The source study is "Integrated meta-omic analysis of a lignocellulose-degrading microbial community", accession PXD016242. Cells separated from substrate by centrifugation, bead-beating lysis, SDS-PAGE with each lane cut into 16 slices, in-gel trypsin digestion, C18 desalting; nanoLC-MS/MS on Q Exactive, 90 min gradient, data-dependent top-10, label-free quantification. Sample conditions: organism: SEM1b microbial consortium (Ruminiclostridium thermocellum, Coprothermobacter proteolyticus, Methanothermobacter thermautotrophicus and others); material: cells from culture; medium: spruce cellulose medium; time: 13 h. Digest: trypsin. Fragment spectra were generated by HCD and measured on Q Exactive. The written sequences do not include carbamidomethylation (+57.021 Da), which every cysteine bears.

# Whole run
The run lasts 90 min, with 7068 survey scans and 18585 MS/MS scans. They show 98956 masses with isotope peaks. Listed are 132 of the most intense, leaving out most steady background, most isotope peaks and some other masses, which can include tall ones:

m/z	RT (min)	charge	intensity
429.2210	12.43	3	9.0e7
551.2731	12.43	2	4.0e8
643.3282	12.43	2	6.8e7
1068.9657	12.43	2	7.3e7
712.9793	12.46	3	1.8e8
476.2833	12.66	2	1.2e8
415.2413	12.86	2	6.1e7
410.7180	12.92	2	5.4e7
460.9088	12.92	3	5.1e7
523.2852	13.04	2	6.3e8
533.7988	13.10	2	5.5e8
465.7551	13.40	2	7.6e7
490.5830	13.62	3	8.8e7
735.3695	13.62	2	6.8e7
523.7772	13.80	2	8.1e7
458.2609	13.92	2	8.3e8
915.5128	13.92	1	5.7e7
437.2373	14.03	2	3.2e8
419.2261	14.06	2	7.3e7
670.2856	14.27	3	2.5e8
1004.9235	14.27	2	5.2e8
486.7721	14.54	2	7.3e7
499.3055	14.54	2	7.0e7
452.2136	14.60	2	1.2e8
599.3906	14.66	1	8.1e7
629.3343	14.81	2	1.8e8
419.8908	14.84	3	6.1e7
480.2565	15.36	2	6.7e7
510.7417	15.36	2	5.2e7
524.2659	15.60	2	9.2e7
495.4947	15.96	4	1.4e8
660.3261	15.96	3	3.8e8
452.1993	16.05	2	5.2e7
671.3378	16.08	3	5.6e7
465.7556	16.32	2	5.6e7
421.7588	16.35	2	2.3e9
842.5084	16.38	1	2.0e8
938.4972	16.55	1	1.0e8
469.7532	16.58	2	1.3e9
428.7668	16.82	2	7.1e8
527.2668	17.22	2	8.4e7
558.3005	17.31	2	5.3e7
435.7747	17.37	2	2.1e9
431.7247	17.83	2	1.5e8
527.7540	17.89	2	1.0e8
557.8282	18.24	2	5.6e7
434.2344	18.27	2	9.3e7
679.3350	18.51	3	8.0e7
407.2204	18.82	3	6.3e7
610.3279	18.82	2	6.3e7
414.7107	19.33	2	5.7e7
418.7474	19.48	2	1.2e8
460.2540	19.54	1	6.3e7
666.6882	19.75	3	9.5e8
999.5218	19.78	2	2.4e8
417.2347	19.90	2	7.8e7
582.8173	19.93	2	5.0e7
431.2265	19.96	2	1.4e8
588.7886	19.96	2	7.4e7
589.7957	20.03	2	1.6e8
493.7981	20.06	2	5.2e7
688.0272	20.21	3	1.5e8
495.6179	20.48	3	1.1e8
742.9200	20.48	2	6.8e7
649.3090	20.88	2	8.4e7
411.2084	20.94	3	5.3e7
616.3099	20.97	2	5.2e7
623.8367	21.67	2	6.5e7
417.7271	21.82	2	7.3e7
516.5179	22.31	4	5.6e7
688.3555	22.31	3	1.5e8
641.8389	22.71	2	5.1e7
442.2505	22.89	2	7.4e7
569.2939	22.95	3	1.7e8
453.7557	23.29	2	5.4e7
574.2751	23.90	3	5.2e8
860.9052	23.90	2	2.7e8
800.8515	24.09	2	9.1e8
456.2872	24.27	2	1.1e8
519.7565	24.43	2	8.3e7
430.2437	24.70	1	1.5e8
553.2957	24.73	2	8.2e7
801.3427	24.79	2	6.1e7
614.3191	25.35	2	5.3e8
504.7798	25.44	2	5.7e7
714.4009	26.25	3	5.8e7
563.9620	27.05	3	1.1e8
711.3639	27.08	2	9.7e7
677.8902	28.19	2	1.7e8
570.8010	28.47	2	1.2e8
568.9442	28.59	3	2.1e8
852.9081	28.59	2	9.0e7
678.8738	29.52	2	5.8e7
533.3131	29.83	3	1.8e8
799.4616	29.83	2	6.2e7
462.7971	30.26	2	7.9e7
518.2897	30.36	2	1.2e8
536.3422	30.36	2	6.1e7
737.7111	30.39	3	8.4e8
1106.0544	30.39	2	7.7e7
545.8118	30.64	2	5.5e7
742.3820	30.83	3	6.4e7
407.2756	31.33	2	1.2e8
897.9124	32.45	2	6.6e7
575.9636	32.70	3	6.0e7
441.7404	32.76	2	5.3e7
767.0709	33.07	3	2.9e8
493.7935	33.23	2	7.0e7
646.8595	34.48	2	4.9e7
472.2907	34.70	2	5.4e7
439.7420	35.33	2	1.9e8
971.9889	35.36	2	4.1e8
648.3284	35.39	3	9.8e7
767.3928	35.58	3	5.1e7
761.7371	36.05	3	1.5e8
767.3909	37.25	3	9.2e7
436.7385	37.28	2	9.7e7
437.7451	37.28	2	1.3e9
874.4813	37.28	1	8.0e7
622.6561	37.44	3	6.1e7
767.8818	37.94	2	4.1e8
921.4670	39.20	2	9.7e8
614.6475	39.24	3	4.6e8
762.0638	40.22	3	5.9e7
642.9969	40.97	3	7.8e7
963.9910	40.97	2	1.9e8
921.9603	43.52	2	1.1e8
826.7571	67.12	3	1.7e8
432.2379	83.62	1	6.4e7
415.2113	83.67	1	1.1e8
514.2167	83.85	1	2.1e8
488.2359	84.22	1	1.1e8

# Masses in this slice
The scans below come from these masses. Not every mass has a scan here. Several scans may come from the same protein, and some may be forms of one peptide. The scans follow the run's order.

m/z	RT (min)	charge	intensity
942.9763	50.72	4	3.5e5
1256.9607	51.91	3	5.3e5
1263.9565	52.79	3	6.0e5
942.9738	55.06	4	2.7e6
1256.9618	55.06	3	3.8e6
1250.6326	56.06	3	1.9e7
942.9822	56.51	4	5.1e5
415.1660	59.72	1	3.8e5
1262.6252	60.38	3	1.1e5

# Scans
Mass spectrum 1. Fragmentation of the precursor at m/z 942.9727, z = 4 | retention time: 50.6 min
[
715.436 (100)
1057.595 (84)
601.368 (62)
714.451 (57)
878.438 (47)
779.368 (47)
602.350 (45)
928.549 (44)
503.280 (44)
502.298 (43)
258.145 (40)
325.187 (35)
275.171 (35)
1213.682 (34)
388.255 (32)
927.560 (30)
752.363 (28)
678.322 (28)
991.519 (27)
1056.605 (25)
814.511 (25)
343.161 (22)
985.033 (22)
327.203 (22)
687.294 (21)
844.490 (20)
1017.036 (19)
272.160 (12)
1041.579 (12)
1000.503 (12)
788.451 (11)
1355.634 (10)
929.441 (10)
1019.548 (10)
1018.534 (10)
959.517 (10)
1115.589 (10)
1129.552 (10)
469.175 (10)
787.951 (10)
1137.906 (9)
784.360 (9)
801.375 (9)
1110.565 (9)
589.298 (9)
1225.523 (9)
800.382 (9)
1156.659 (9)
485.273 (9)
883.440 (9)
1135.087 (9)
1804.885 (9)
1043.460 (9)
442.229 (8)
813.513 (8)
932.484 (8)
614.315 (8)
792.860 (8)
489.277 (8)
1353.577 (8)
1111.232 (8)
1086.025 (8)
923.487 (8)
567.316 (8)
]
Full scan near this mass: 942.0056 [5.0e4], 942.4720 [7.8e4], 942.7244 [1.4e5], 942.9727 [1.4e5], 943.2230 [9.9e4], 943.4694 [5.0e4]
Candidates: {"AISAYMVDTGDTELTVLKSGAEGSSEVENVIVN[Deamidated]LQK": "50%", "AISAYMVDTGDTELTVLKSGAEGSSEVEN[Deamidated]VIVNLQK": "30%"}
Positional isomers that this scan does not fully resolve.
From: Prepilin-type N-terminal cleavage/methylation domain-containing protein (Cthe_1104, A3DEF7, Acetivibrio thermocellus), if the peptide is right
Fragment ions for the first candidate:
258.145,y2-NH3
272.160,b3
275.171,y2
325.187,b4-H2O
327.203,NVI internal
343.161,VEN internal
388.255,y3
442.229,VENV internal
485.273,y4-H2O
503.280,y4
602.350,y5
715.436,y6
814.511,y7
878.438,y17-H2O 2+
928.549,y8
1057.595,y9
1156.659,y10

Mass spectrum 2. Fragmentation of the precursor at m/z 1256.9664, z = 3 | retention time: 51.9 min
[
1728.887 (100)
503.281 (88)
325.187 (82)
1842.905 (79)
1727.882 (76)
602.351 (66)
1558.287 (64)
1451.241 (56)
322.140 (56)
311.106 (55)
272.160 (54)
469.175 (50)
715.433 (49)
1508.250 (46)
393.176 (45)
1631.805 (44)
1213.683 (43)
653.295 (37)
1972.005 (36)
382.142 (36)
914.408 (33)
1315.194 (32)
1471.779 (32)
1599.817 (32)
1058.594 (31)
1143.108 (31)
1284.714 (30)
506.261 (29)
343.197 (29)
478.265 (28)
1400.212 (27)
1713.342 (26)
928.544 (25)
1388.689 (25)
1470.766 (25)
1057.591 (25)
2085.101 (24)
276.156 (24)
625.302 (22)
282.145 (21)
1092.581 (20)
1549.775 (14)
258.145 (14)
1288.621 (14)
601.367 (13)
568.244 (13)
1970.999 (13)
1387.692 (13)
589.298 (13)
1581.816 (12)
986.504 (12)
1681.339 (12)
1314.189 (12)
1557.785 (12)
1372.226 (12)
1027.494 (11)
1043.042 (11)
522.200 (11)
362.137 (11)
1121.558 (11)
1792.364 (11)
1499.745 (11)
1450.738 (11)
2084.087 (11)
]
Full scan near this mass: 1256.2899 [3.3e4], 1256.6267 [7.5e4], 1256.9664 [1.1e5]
Candidates: {"AISAYMVDTGDTELTVLKSGAEGSSEVENVIVNLQ[Deamidated]K": "85%"}
From: Prepilin-type N-terminal cleavage/methylation domain-containing protein (Cthe_1104, A3DEF7, Acetivibrio thermocellus)
Fragment ions:
258.145,y2-H2O
272.160,b3
276.156,y2
322.140,SAY internal
325.187,b4-H2O
343.197,b4
478.265,a5
503.281,y4
506.261,b5
602.351,y5
715.433,y6
928.544,y8
986.504,y19-NH3 2+
1043.042,y20-NH3 2+
1057.591,y9
1058.594,y9 iso1
1092.581,y21-NH3 2+
1314.189,y25-H2O 2+
1400.212,y27-H2O 2+
1450.738,y28-H2O 2+
1451.241,y28-NH3 2+
1499.745,y14-NH3
1508.250,y29-H2O 2+
1557.785,y30-H2O 2+
1558.287,y30-NH3 2+
1842.905,y18-H2O
1970.999,y19-H2O
2084.087,y20-H2O
2085.101,y20-H2O iso1

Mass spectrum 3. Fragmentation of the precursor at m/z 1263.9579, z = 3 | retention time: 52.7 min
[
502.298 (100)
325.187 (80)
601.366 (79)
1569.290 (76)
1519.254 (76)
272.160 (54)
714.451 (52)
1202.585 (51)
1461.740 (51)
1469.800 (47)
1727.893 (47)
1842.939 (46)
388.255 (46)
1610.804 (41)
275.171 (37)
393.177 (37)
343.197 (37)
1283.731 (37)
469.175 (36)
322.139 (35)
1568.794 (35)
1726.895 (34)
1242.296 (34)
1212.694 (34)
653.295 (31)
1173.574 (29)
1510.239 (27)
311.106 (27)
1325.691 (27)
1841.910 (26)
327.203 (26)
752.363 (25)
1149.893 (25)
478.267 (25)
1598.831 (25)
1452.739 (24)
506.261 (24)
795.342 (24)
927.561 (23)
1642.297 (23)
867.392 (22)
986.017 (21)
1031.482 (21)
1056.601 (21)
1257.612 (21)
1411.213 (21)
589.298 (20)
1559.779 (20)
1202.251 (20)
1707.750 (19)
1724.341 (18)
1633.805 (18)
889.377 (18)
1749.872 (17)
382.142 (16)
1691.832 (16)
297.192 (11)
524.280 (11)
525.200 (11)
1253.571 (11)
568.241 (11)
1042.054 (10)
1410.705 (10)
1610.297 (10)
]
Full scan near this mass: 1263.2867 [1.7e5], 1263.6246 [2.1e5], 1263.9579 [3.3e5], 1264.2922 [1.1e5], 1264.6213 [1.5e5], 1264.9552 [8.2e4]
Candidates: {"AISAYMVDTGDTELTVLKSGAEGSSEVENVIVNLQK with a sodium ion in place of a proton (+21.982 Da) (unlocalised)": "40%"}
From: Prepilin-type N-terminal cleavage/methylation domain-containing protein (Cthe_1104, A3DEF7, Acetivibrio thermocellus), if the peptide is right
Fragment ions:
272.160,b3
275.171,y2
322.139,SAY internal
325.187,b4-H2O
327.203,NVI internal
343.197,b4
388.255,y3
469.175,MVD[Cation:Na]T internal
478.267,a5
502.298,y4
506.261,b5
601.366,y5
714.451,y6
927.561,y8
1042.054,y20-H2O 2+
1056.601,y9
1173.574,y33 3+
1202.585,y34 3+
1519.254,y29-NH3 2+
1633.805,y31-H2O 2+
1724.341,y32 2+
1841.910,y18-H2O

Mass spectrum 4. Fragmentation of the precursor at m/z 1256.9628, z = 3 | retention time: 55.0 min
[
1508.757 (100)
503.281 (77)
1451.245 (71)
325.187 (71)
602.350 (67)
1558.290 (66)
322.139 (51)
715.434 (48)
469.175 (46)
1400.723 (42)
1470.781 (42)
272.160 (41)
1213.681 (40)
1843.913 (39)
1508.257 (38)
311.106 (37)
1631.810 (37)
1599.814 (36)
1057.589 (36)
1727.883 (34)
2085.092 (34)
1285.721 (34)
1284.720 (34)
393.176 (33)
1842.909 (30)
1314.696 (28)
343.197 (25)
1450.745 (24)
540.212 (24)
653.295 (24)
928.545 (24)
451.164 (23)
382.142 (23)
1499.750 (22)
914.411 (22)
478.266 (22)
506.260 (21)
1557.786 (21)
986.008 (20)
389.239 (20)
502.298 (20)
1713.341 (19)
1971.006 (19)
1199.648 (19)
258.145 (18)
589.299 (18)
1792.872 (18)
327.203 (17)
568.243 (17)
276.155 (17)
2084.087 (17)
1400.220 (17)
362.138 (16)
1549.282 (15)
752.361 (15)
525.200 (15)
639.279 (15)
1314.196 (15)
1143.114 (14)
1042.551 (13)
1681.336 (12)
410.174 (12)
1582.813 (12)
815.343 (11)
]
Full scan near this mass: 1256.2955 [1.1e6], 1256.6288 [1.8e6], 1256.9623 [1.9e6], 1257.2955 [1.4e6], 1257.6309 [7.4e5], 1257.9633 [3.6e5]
Same precursor as scan 2, but 3 min later. The peaks in common include that scan's b4, b5, y2, y4, y5, y6, y8 and y9.
Candidates: {"AISAYMVDTGDTELTVLKSGAEGSSEVENVIVNLQ[Deamidated]K": "90%"}
From: Prepilin-type N-terminal cleavage/methylation domain-containing protein (Cthe_1104, A3DEF7, Acetivibrio thermocellus)
Fragment ions:
258.145,y2-H2O
272.160,b3
276.155,y2
322.139,SAY internal
325.187,b4-H2O
327.203,NVI internal
343.197,b4
389.239,y3
478.266,a5
503.281,y4
506.260,b5
602.350,y5
715.434,y6
928.545,y8
986.008,y19-H2O 2+
1042.551,y20-H2O 2+
1057.589,y9
1199.648,y23-NH3 2+
1314.196,y25-H2O 2+
1314.696,y25-H2O 2+ iso1
1400.220,y27-H2O 2+
1400.723,y27-H2O 2+ iso1
1450.745,y28-H2O 2+
1451.245,y28-H2O 2+ iso1
1499.750,y14-NH3
1508.257,y29-H2O 2+
1508.757,y29-NH3 2+
1557.786,y30-H2O 2+
1558.290,y30-NH3 2+
1792.872,y34 2+
1842.909,y18-H2O
1843.913,y18-H2O iso1
1971.006,y19-H2O
2084.087,y20-H2O
2085.092,y20-H2O iso1

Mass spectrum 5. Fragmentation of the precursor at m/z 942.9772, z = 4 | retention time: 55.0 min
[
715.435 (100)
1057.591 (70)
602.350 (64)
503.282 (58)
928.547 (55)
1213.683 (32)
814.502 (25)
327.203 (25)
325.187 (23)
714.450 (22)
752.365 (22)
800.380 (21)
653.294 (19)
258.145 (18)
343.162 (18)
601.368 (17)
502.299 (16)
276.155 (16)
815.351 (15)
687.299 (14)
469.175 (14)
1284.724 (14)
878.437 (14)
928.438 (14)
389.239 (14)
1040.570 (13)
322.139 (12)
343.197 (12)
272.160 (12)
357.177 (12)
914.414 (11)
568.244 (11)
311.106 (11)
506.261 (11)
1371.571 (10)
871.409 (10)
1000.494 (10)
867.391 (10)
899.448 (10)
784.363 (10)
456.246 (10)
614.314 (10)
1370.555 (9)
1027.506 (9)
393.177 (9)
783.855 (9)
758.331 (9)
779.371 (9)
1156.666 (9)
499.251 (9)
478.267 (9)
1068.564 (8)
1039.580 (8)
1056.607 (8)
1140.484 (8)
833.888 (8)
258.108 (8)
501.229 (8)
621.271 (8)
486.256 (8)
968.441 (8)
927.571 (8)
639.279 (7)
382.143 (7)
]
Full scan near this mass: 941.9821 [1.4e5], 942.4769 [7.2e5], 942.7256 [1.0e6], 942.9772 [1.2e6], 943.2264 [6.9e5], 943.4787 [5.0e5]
The same neutral mass as scan 2, in a different charge state, but 3 min later. The peaks in common include scan 2's b4, b5, y2, y4, y5, y6, y8 and y9.
Candidates: {"AISAYMVDTGDTELTVLKSGAEGSSEVENVIVNLQ[Deamidated]K": "90%"}
From: Prepilin-type N-terminal cleavage/methylation domain-containing protein (Cthe_1104, A3DEF7, Acetivibrio thermocellus)
Fragment ions:
258.108,GAE internal
258.145,y2-H2O
272.160,b3
276.155,y2
322.139,SAY internal
325.187,b4-H2O
327.203,NVI internal
343.162,VEN internal
343.197,b4
357.177,NLQ[Deamidated] internal
389.239,y3
456.246,ENVI internal
478.267,a5
486.256,y4-NH3
503.282,y4
506.261,b5
602.350,y5
715.435,y6
814.502,y7
878.437,y17-H2O 2+
928.547,y8
1039.580,y9-H2O
1040.570,y9-NH3
1057.591,y9
1156.666,y10

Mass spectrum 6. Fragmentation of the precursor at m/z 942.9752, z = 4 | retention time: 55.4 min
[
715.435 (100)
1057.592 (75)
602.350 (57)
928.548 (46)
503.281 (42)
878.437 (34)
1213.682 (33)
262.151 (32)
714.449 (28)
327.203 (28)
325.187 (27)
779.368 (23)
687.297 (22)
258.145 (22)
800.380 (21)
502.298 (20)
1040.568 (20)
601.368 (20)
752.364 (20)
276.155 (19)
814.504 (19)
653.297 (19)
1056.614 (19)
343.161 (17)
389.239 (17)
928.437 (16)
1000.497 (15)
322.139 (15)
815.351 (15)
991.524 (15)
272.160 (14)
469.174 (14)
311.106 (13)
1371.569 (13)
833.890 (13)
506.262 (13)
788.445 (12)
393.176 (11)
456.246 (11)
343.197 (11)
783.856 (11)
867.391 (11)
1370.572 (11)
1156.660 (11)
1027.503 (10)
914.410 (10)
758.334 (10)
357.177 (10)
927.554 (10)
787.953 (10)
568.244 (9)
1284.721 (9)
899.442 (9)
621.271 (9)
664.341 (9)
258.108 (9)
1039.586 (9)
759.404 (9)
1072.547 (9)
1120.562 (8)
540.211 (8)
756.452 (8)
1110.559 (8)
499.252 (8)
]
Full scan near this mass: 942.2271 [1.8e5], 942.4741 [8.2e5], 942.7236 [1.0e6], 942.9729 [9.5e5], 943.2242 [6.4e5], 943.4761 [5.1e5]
The same neutral mass as scan 4, in a different charge state and at about the same time. Shared peaks include that scan's b5, y2, y3, y4, y5, y6, y8 and y9.
Candidates: {"AISAYMVDTGDTELTVLKSGAEGSSEVENVIVNLQ[Deamidated]K": "90%"}
From: Prepilin-type N-terminal cleavage/methylation domain-containing protein (Cthe_1104, A3DEF7, Acetivibrio thermocellus)
Fragment ions:
258.108,GAE internal
258.145,y2-H2O
272.160,b3
276.155,y2
322.139,SAY internal
325.187,b4-H2O
327.203,NVI internal
343.161,VEN internal
343.197,b4
357.177,NLQ[Deamidated] internal
389.239,y3
456.246,ENVI internal
503.281,y4
506.262,b5
602.350,y5
715.435,y6
814.504,y7
878.437,y17-H2O 2+
928.548,y8
1039.586,y9-H2O
1040.568,y9-NH3
1057.592,y9
1156.660,y10

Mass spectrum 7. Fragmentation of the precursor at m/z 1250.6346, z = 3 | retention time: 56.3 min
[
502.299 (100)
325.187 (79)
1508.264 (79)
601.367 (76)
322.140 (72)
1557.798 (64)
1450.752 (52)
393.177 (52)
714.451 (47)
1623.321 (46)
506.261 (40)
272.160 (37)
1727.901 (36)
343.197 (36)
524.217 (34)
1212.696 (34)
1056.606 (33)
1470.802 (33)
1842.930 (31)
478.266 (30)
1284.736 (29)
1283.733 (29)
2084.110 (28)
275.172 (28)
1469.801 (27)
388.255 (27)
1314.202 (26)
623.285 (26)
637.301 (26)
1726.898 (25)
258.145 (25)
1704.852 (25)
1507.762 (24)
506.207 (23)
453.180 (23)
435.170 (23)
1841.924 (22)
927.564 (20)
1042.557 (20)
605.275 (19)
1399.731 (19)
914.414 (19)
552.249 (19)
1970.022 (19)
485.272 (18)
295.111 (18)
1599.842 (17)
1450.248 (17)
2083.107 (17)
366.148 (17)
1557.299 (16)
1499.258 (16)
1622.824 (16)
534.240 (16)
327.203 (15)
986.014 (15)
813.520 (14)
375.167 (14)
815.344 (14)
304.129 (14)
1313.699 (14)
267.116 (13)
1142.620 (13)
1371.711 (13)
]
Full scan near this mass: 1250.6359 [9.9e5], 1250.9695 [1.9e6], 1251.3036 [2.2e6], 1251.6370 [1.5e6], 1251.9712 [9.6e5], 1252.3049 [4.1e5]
Candidates: {"AISAYMVDTGDTELTVLKS[Dehydrated]GAEGSSEVENVIVNLQK": "25%", "AISAYMVDTGDTELTVLKSGAEGS[Dehydrated]SEVENVIVNLQK": "20%", "AISAYMVDTGDTELTVLKSGAEGSS[Dehydrated]EVENVIVNLQK": "20%", "AISAYMVDTGDTELTVLKSGAE[Dehydrated]GSSEVENVIVNLQK": "15%"}
Positional isomers that this scan does not fully resolve.
From: Prepilin-type N-terminal cleavage/methylation domain-containing protein (Cthe_1104, A3DEF7, Acetivibrio thermocellus), if the peptide is right
Fragment ions for the first candidate:
258.145,y2-NH3
267.116,YM-CO internal
272.160,b3
275.172,y2
295.111,YM internal
304.129,SAY-H2O internal
322.140,SAY internal
325.187,b4-H2O
327.203,NVI internal
343.197,b4
366.148,AYM internal
388.255,y3
453.180,SAYM internal
478.266,a5
485.272,y4-NH3
502.299,y4
506.261,b5
601.367,y5
637.301,b6
714.451,y6
813.520,y7
927.564,y8
1056.606,y9
1313.699,y25 2+
1314.202,y25 2+ iso1
1399.731,y27 2+
1450.248,y28 2+
1450.752,y28 2+ iso1
1499.258,y29-NH3 2+
1507.762,y29 2+
1508.264,y29 2+ iso1
1557.299,y30 2+
1622.824,y31 2+
1623.321,y31 2+ iso1
1841.924,y18
1842.930,y18 iso1
1970.022,y19
2083.107,y20
2084.110,y20 iso1

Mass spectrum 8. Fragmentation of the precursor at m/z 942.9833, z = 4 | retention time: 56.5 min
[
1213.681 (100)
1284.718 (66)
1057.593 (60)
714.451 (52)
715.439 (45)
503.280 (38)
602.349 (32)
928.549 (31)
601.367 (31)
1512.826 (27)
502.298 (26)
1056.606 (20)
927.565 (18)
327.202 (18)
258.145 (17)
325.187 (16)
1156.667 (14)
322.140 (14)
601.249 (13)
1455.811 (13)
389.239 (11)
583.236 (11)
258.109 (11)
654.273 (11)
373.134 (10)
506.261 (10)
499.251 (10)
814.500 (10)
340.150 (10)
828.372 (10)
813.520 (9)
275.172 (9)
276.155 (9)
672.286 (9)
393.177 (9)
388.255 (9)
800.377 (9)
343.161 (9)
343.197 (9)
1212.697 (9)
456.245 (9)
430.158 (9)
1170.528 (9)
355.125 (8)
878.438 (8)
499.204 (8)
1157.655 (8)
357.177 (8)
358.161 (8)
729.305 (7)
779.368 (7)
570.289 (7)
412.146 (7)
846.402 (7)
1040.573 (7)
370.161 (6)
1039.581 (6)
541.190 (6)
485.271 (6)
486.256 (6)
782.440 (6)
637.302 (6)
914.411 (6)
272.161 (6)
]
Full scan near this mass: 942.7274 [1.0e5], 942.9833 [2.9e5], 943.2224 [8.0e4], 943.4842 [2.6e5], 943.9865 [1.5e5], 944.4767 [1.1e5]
Candidates: {"AISAYMVDTGDTELTVLKSGAEGSSEVENVIVNLQK picked at isotope +1": "70%", "AISAYMVDTGDTELTVLKSGAEGSSEVEN[Deamidated]VIVNLQK": "10%"}
A deamidated peptide is hard to tell from a heavier isotope of the unmodified one.
From: Prepilin-type N-terminal cleavage/methylation domain-containing protein (Cthe_1104, A3DEF7, Acetivibrio thermocellus)
Fragment ions for the first candidate:
258.109,GAE internal
258.145,y2-NH3
272.161,b3
275.172,y2
322.140,SAY internal
325.187,b4-H2O
327.202,NVI internal
340.150,EVE-H2O internal
343.161,VEN internal
343.197,b4
358.161,EVE internal
388.255,y3
456.245,ENVI internal
485.271,y4-NH3
502.298,y4
506.261,b5
601.367,y5
637.302,b6
714.451,y6
813.520,y7
878.438,y17-NH3 2+
927.565,y8
1039.581,y9-NH3
1056.606,y9
1284.718,y11

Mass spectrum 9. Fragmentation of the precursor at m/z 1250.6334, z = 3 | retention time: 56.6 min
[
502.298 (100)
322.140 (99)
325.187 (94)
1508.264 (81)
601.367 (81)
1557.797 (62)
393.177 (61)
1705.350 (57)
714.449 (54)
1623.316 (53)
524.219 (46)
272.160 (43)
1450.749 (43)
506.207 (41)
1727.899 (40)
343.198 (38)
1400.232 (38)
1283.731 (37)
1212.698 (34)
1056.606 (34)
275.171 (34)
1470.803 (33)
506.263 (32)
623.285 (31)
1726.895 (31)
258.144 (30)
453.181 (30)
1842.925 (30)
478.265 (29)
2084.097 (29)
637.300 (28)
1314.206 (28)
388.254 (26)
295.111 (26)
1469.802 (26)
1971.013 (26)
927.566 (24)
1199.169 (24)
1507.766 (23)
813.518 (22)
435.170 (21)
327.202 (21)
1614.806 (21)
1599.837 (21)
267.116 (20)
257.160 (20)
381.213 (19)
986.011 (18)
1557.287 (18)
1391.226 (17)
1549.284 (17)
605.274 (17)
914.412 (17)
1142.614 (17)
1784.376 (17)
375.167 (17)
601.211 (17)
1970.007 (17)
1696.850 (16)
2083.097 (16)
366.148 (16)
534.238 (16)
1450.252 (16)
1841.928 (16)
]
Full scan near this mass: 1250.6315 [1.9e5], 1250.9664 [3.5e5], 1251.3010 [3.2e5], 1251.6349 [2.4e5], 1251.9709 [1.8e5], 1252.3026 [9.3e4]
Candidates: {"AISAYMVDTGDTELTVLKS[Dehydrated]GAEGSSEVENVIVNLQK": "10%", "AISAYMVDTGDTELTVLKSGAEGS[Dehydrated]SEVENVIVNLQK": "10%", "AISAYMVDTGDTELTVLKSGAEGSS[Dehydrated]EVENVIVNLQK": "10%", "AISAYMVDTGDTELTVLKSGAE[Dehydrated]GSSEVENVIVNLQK": "5%"}
Positional isomers that this scan does not fully resolve.
From: Prepilin-type N-terminal cleavage/methylation domain-containing protein (Cthe_1104, A3DEF7, Acetivibrio thermocellus), if the peptide is right
Fragment ions for the first candidate:
257.160,y2-H2O
258.144,y2-NH3
272.160,b3
275.171,y2
322.140,SAY internal
325.187,b4-H2O
327.202,NVI internal
343.198,b4
366.148,AYM internal
388.254,y3
453.181,SAYM internal
478.265,a5
502.298,y4
506.263,b5
601.367,y5
637.300,b6
714.449,y6
813.518,y7
927.566,y8
1056.606,y9
1391.226,y27-NH3 2+
1450.252,y28 2+
1450.749,y28 2+ iso1
1507.766,y29 2+
1508.264,y29 2+ iso1
1557.287,y30 2+
1557.797,y30 2+ iso1
1841.928,y18
1842.925,y18 iso1
1970.007,y19
1971.013,y19 iso1
2083.097,y20
2084.097,y20 iso1

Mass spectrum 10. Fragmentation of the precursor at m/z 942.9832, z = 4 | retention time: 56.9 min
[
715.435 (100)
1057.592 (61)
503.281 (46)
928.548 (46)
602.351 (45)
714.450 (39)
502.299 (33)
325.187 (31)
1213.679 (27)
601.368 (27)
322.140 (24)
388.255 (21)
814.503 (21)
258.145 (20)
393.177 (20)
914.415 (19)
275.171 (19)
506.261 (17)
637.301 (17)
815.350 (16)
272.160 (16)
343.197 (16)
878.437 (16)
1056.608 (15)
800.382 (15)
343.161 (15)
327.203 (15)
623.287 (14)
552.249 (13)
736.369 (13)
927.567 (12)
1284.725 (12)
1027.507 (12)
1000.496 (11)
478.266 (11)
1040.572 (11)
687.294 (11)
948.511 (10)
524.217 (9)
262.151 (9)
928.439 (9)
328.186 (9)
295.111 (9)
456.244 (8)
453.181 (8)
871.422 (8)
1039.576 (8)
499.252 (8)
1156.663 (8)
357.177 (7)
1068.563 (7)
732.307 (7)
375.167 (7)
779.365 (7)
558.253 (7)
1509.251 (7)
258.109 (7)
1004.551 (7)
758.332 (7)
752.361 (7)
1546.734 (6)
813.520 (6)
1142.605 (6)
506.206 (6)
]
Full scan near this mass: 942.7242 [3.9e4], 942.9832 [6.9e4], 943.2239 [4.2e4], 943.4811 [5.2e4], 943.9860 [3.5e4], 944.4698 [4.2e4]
Same precursor as scan 5, but 2 min later. A modification may sit on another residue here, which would move the fragments between the two sites. The peaks in common include scan 5's b5, y4, y5, y6, y7, y8, y9 and y10.
Candidates: {"AISAYMVDTGDTELTVLKSGAEGSSEVENVIVN[Deamidated]LQK": "65%", "AISAYMVDTGDTELTVLKSGAEGSSEVENVIVNLQK picked at isotope +1": "20%", "AISAYMVDTGDTELTVLKSGAEGSSEVEN[Deamidated]VIVNLQK": "10%"}
A deamidated peptide is hard to tell from a heavier isotope of the unmodified one.
From: Prepilin-type N-terminal cleavage/methylation domain-containing protein (Cthe_1104, A3DEF7, Acetivibrio thermocellus)
Fragment ions for the first candidate:
258.109,GAE internal
258.145,y2-NH3
272.160,b3
275.171,y2
295.111,YM internal
322.140,SAY internal
325.187,b4-H2O
327.203,NVI internal
328.186,IVN[Deamidated] internal
343.161,VEN internal
343.197,b4
357.177,N[Deamidated]LQ internal
388.255,y3
453.181,SAYM internal
456.244,ENVI internal
478.266,a5
503.281,y4
506.261,b5
602.351,y5
637.301,b6
715.435,y6
736.369,b7
814.503,y7
878.437,y17-H2O 2+
928.548,y8
1039.576,y9-H2O
1057.592,y9
1142.605,y22-H2O 2+
1156.663,y10

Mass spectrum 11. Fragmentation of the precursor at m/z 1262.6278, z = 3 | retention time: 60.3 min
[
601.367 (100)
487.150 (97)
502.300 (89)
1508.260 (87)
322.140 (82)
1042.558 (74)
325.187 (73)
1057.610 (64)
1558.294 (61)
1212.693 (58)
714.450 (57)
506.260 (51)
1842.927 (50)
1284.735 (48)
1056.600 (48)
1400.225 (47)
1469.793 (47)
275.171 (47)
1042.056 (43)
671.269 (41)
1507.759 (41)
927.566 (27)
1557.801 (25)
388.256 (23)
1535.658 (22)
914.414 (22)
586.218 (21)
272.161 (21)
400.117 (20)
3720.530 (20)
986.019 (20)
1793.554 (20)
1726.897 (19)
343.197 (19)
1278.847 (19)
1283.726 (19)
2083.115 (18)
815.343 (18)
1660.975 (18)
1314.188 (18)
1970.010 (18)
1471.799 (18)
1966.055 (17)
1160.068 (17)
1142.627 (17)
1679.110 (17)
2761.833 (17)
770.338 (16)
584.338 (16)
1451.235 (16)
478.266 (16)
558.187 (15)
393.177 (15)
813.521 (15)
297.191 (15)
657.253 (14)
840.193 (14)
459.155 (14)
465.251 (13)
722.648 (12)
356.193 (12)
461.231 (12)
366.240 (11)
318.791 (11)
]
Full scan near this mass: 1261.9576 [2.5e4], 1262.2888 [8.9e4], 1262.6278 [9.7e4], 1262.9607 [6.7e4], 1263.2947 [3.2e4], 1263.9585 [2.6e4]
Candidates: {"AISAYM[Oxidation]VDTGDTELTVLKSGAEGSSEVENVIVNLQK picked at isotope +2": "90%"}
From: Prepilin-type N-terminal cleavage/methylation domain-containing protein (Cthe_1104, A3DEF7, Acetivibrio thermocellus)
Fragment ions:
272.161,b3
275.171,y2
322.140,SAY internal
325.187,b4-H2O
343.197,b4
356.193,NLQ internal
388.256,y3
478.266,a5
502.300,y4
506.260,b5
584.338,y5-NH3
601.367,y5
714.450,y6
813.521,y7
927.566,y8
986.019,y19-NH3 2+
1042.056,y20-H2O 2+
1042.558,y20-NH3 2+
1056.600,y9
1057.610,y9 iso1
1314.188,y25-NH3 2+
1400.225,y27-NH3 2+
1507.759,y29-H2O 2+
1508.260,y29-NH3 2+
1557.801,y30-NH3 2+
1558.294,y30-NH3 2+ iso1
1842.927,y18-NH3
1970.010,y19-H2O
2083.115,y20-H2O

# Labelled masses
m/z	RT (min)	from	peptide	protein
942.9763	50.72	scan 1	AISAYMVDTGDTELTVLKSGAEGSSEVENVIVN[Deamidated]LQK (only a guess)	Prepilin-type N-terminal cleavage/methylation domain-containing protein (A3DEF7), if the peptide is right
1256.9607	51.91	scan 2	AISAYMVDTGDTELTVLKSGAEGSSEVENVIVNLQ[Deamidated]K	Prepilin-type N-terminal cleavage/methylation domain-containing protein (A3DEF7)
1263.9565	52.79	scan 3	AISAYMVDTGDTELTVLKSGAEGSSEVENVIVNLQK plus a sodium ion in place of a proton (+21.982 Da), site not determined (only a guess)	Prepilin-type N-terminal cleavage/methylation domain-containing protein (A3DEF7), if the peptide is right
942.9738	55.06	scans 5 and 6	AISAYMVDTGDTELTVLKSGAEGSSEVENVIVNLQ[Deamidated]K	Prepilin-type N-terminal cleavage/methylation domain-containing protein (A3DEF7)
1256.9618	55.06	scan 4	AISAYMVDTGDTELTVLKSGAEGSSEVENVIVNLQ[Deamidated]K	Prepilin-type N-terminal cleavage/methylation domain-containing protein (A3DEF7)
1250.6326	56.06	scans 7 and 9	AISAYMVDTGDTELTVLKS[Dehydrated]GAEGSSEVENVIVNLQK (only a guess)	Prepilin-type N-terminal cleavage/methylation domain-containing protein (A3DEF7), if the peptide is right
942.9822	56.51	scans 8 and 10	AISAYMVDTGDTELTVLKSGAEGSSEVENVIVNLQK picked at isotope +1 (uncertain)	Prepilin-type N-terminal cleavage/methylation domain-containing protein (A3DEF7)
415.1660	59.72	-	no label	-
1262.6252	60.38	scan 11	AISAYM[Oxidation]VDTGDTELTVLKSGAEGSSEVENVIVNLQK picked at isotope +2	Prepilin-type N-terminal cleavage/methylation domain-containing protein (A3DEF7)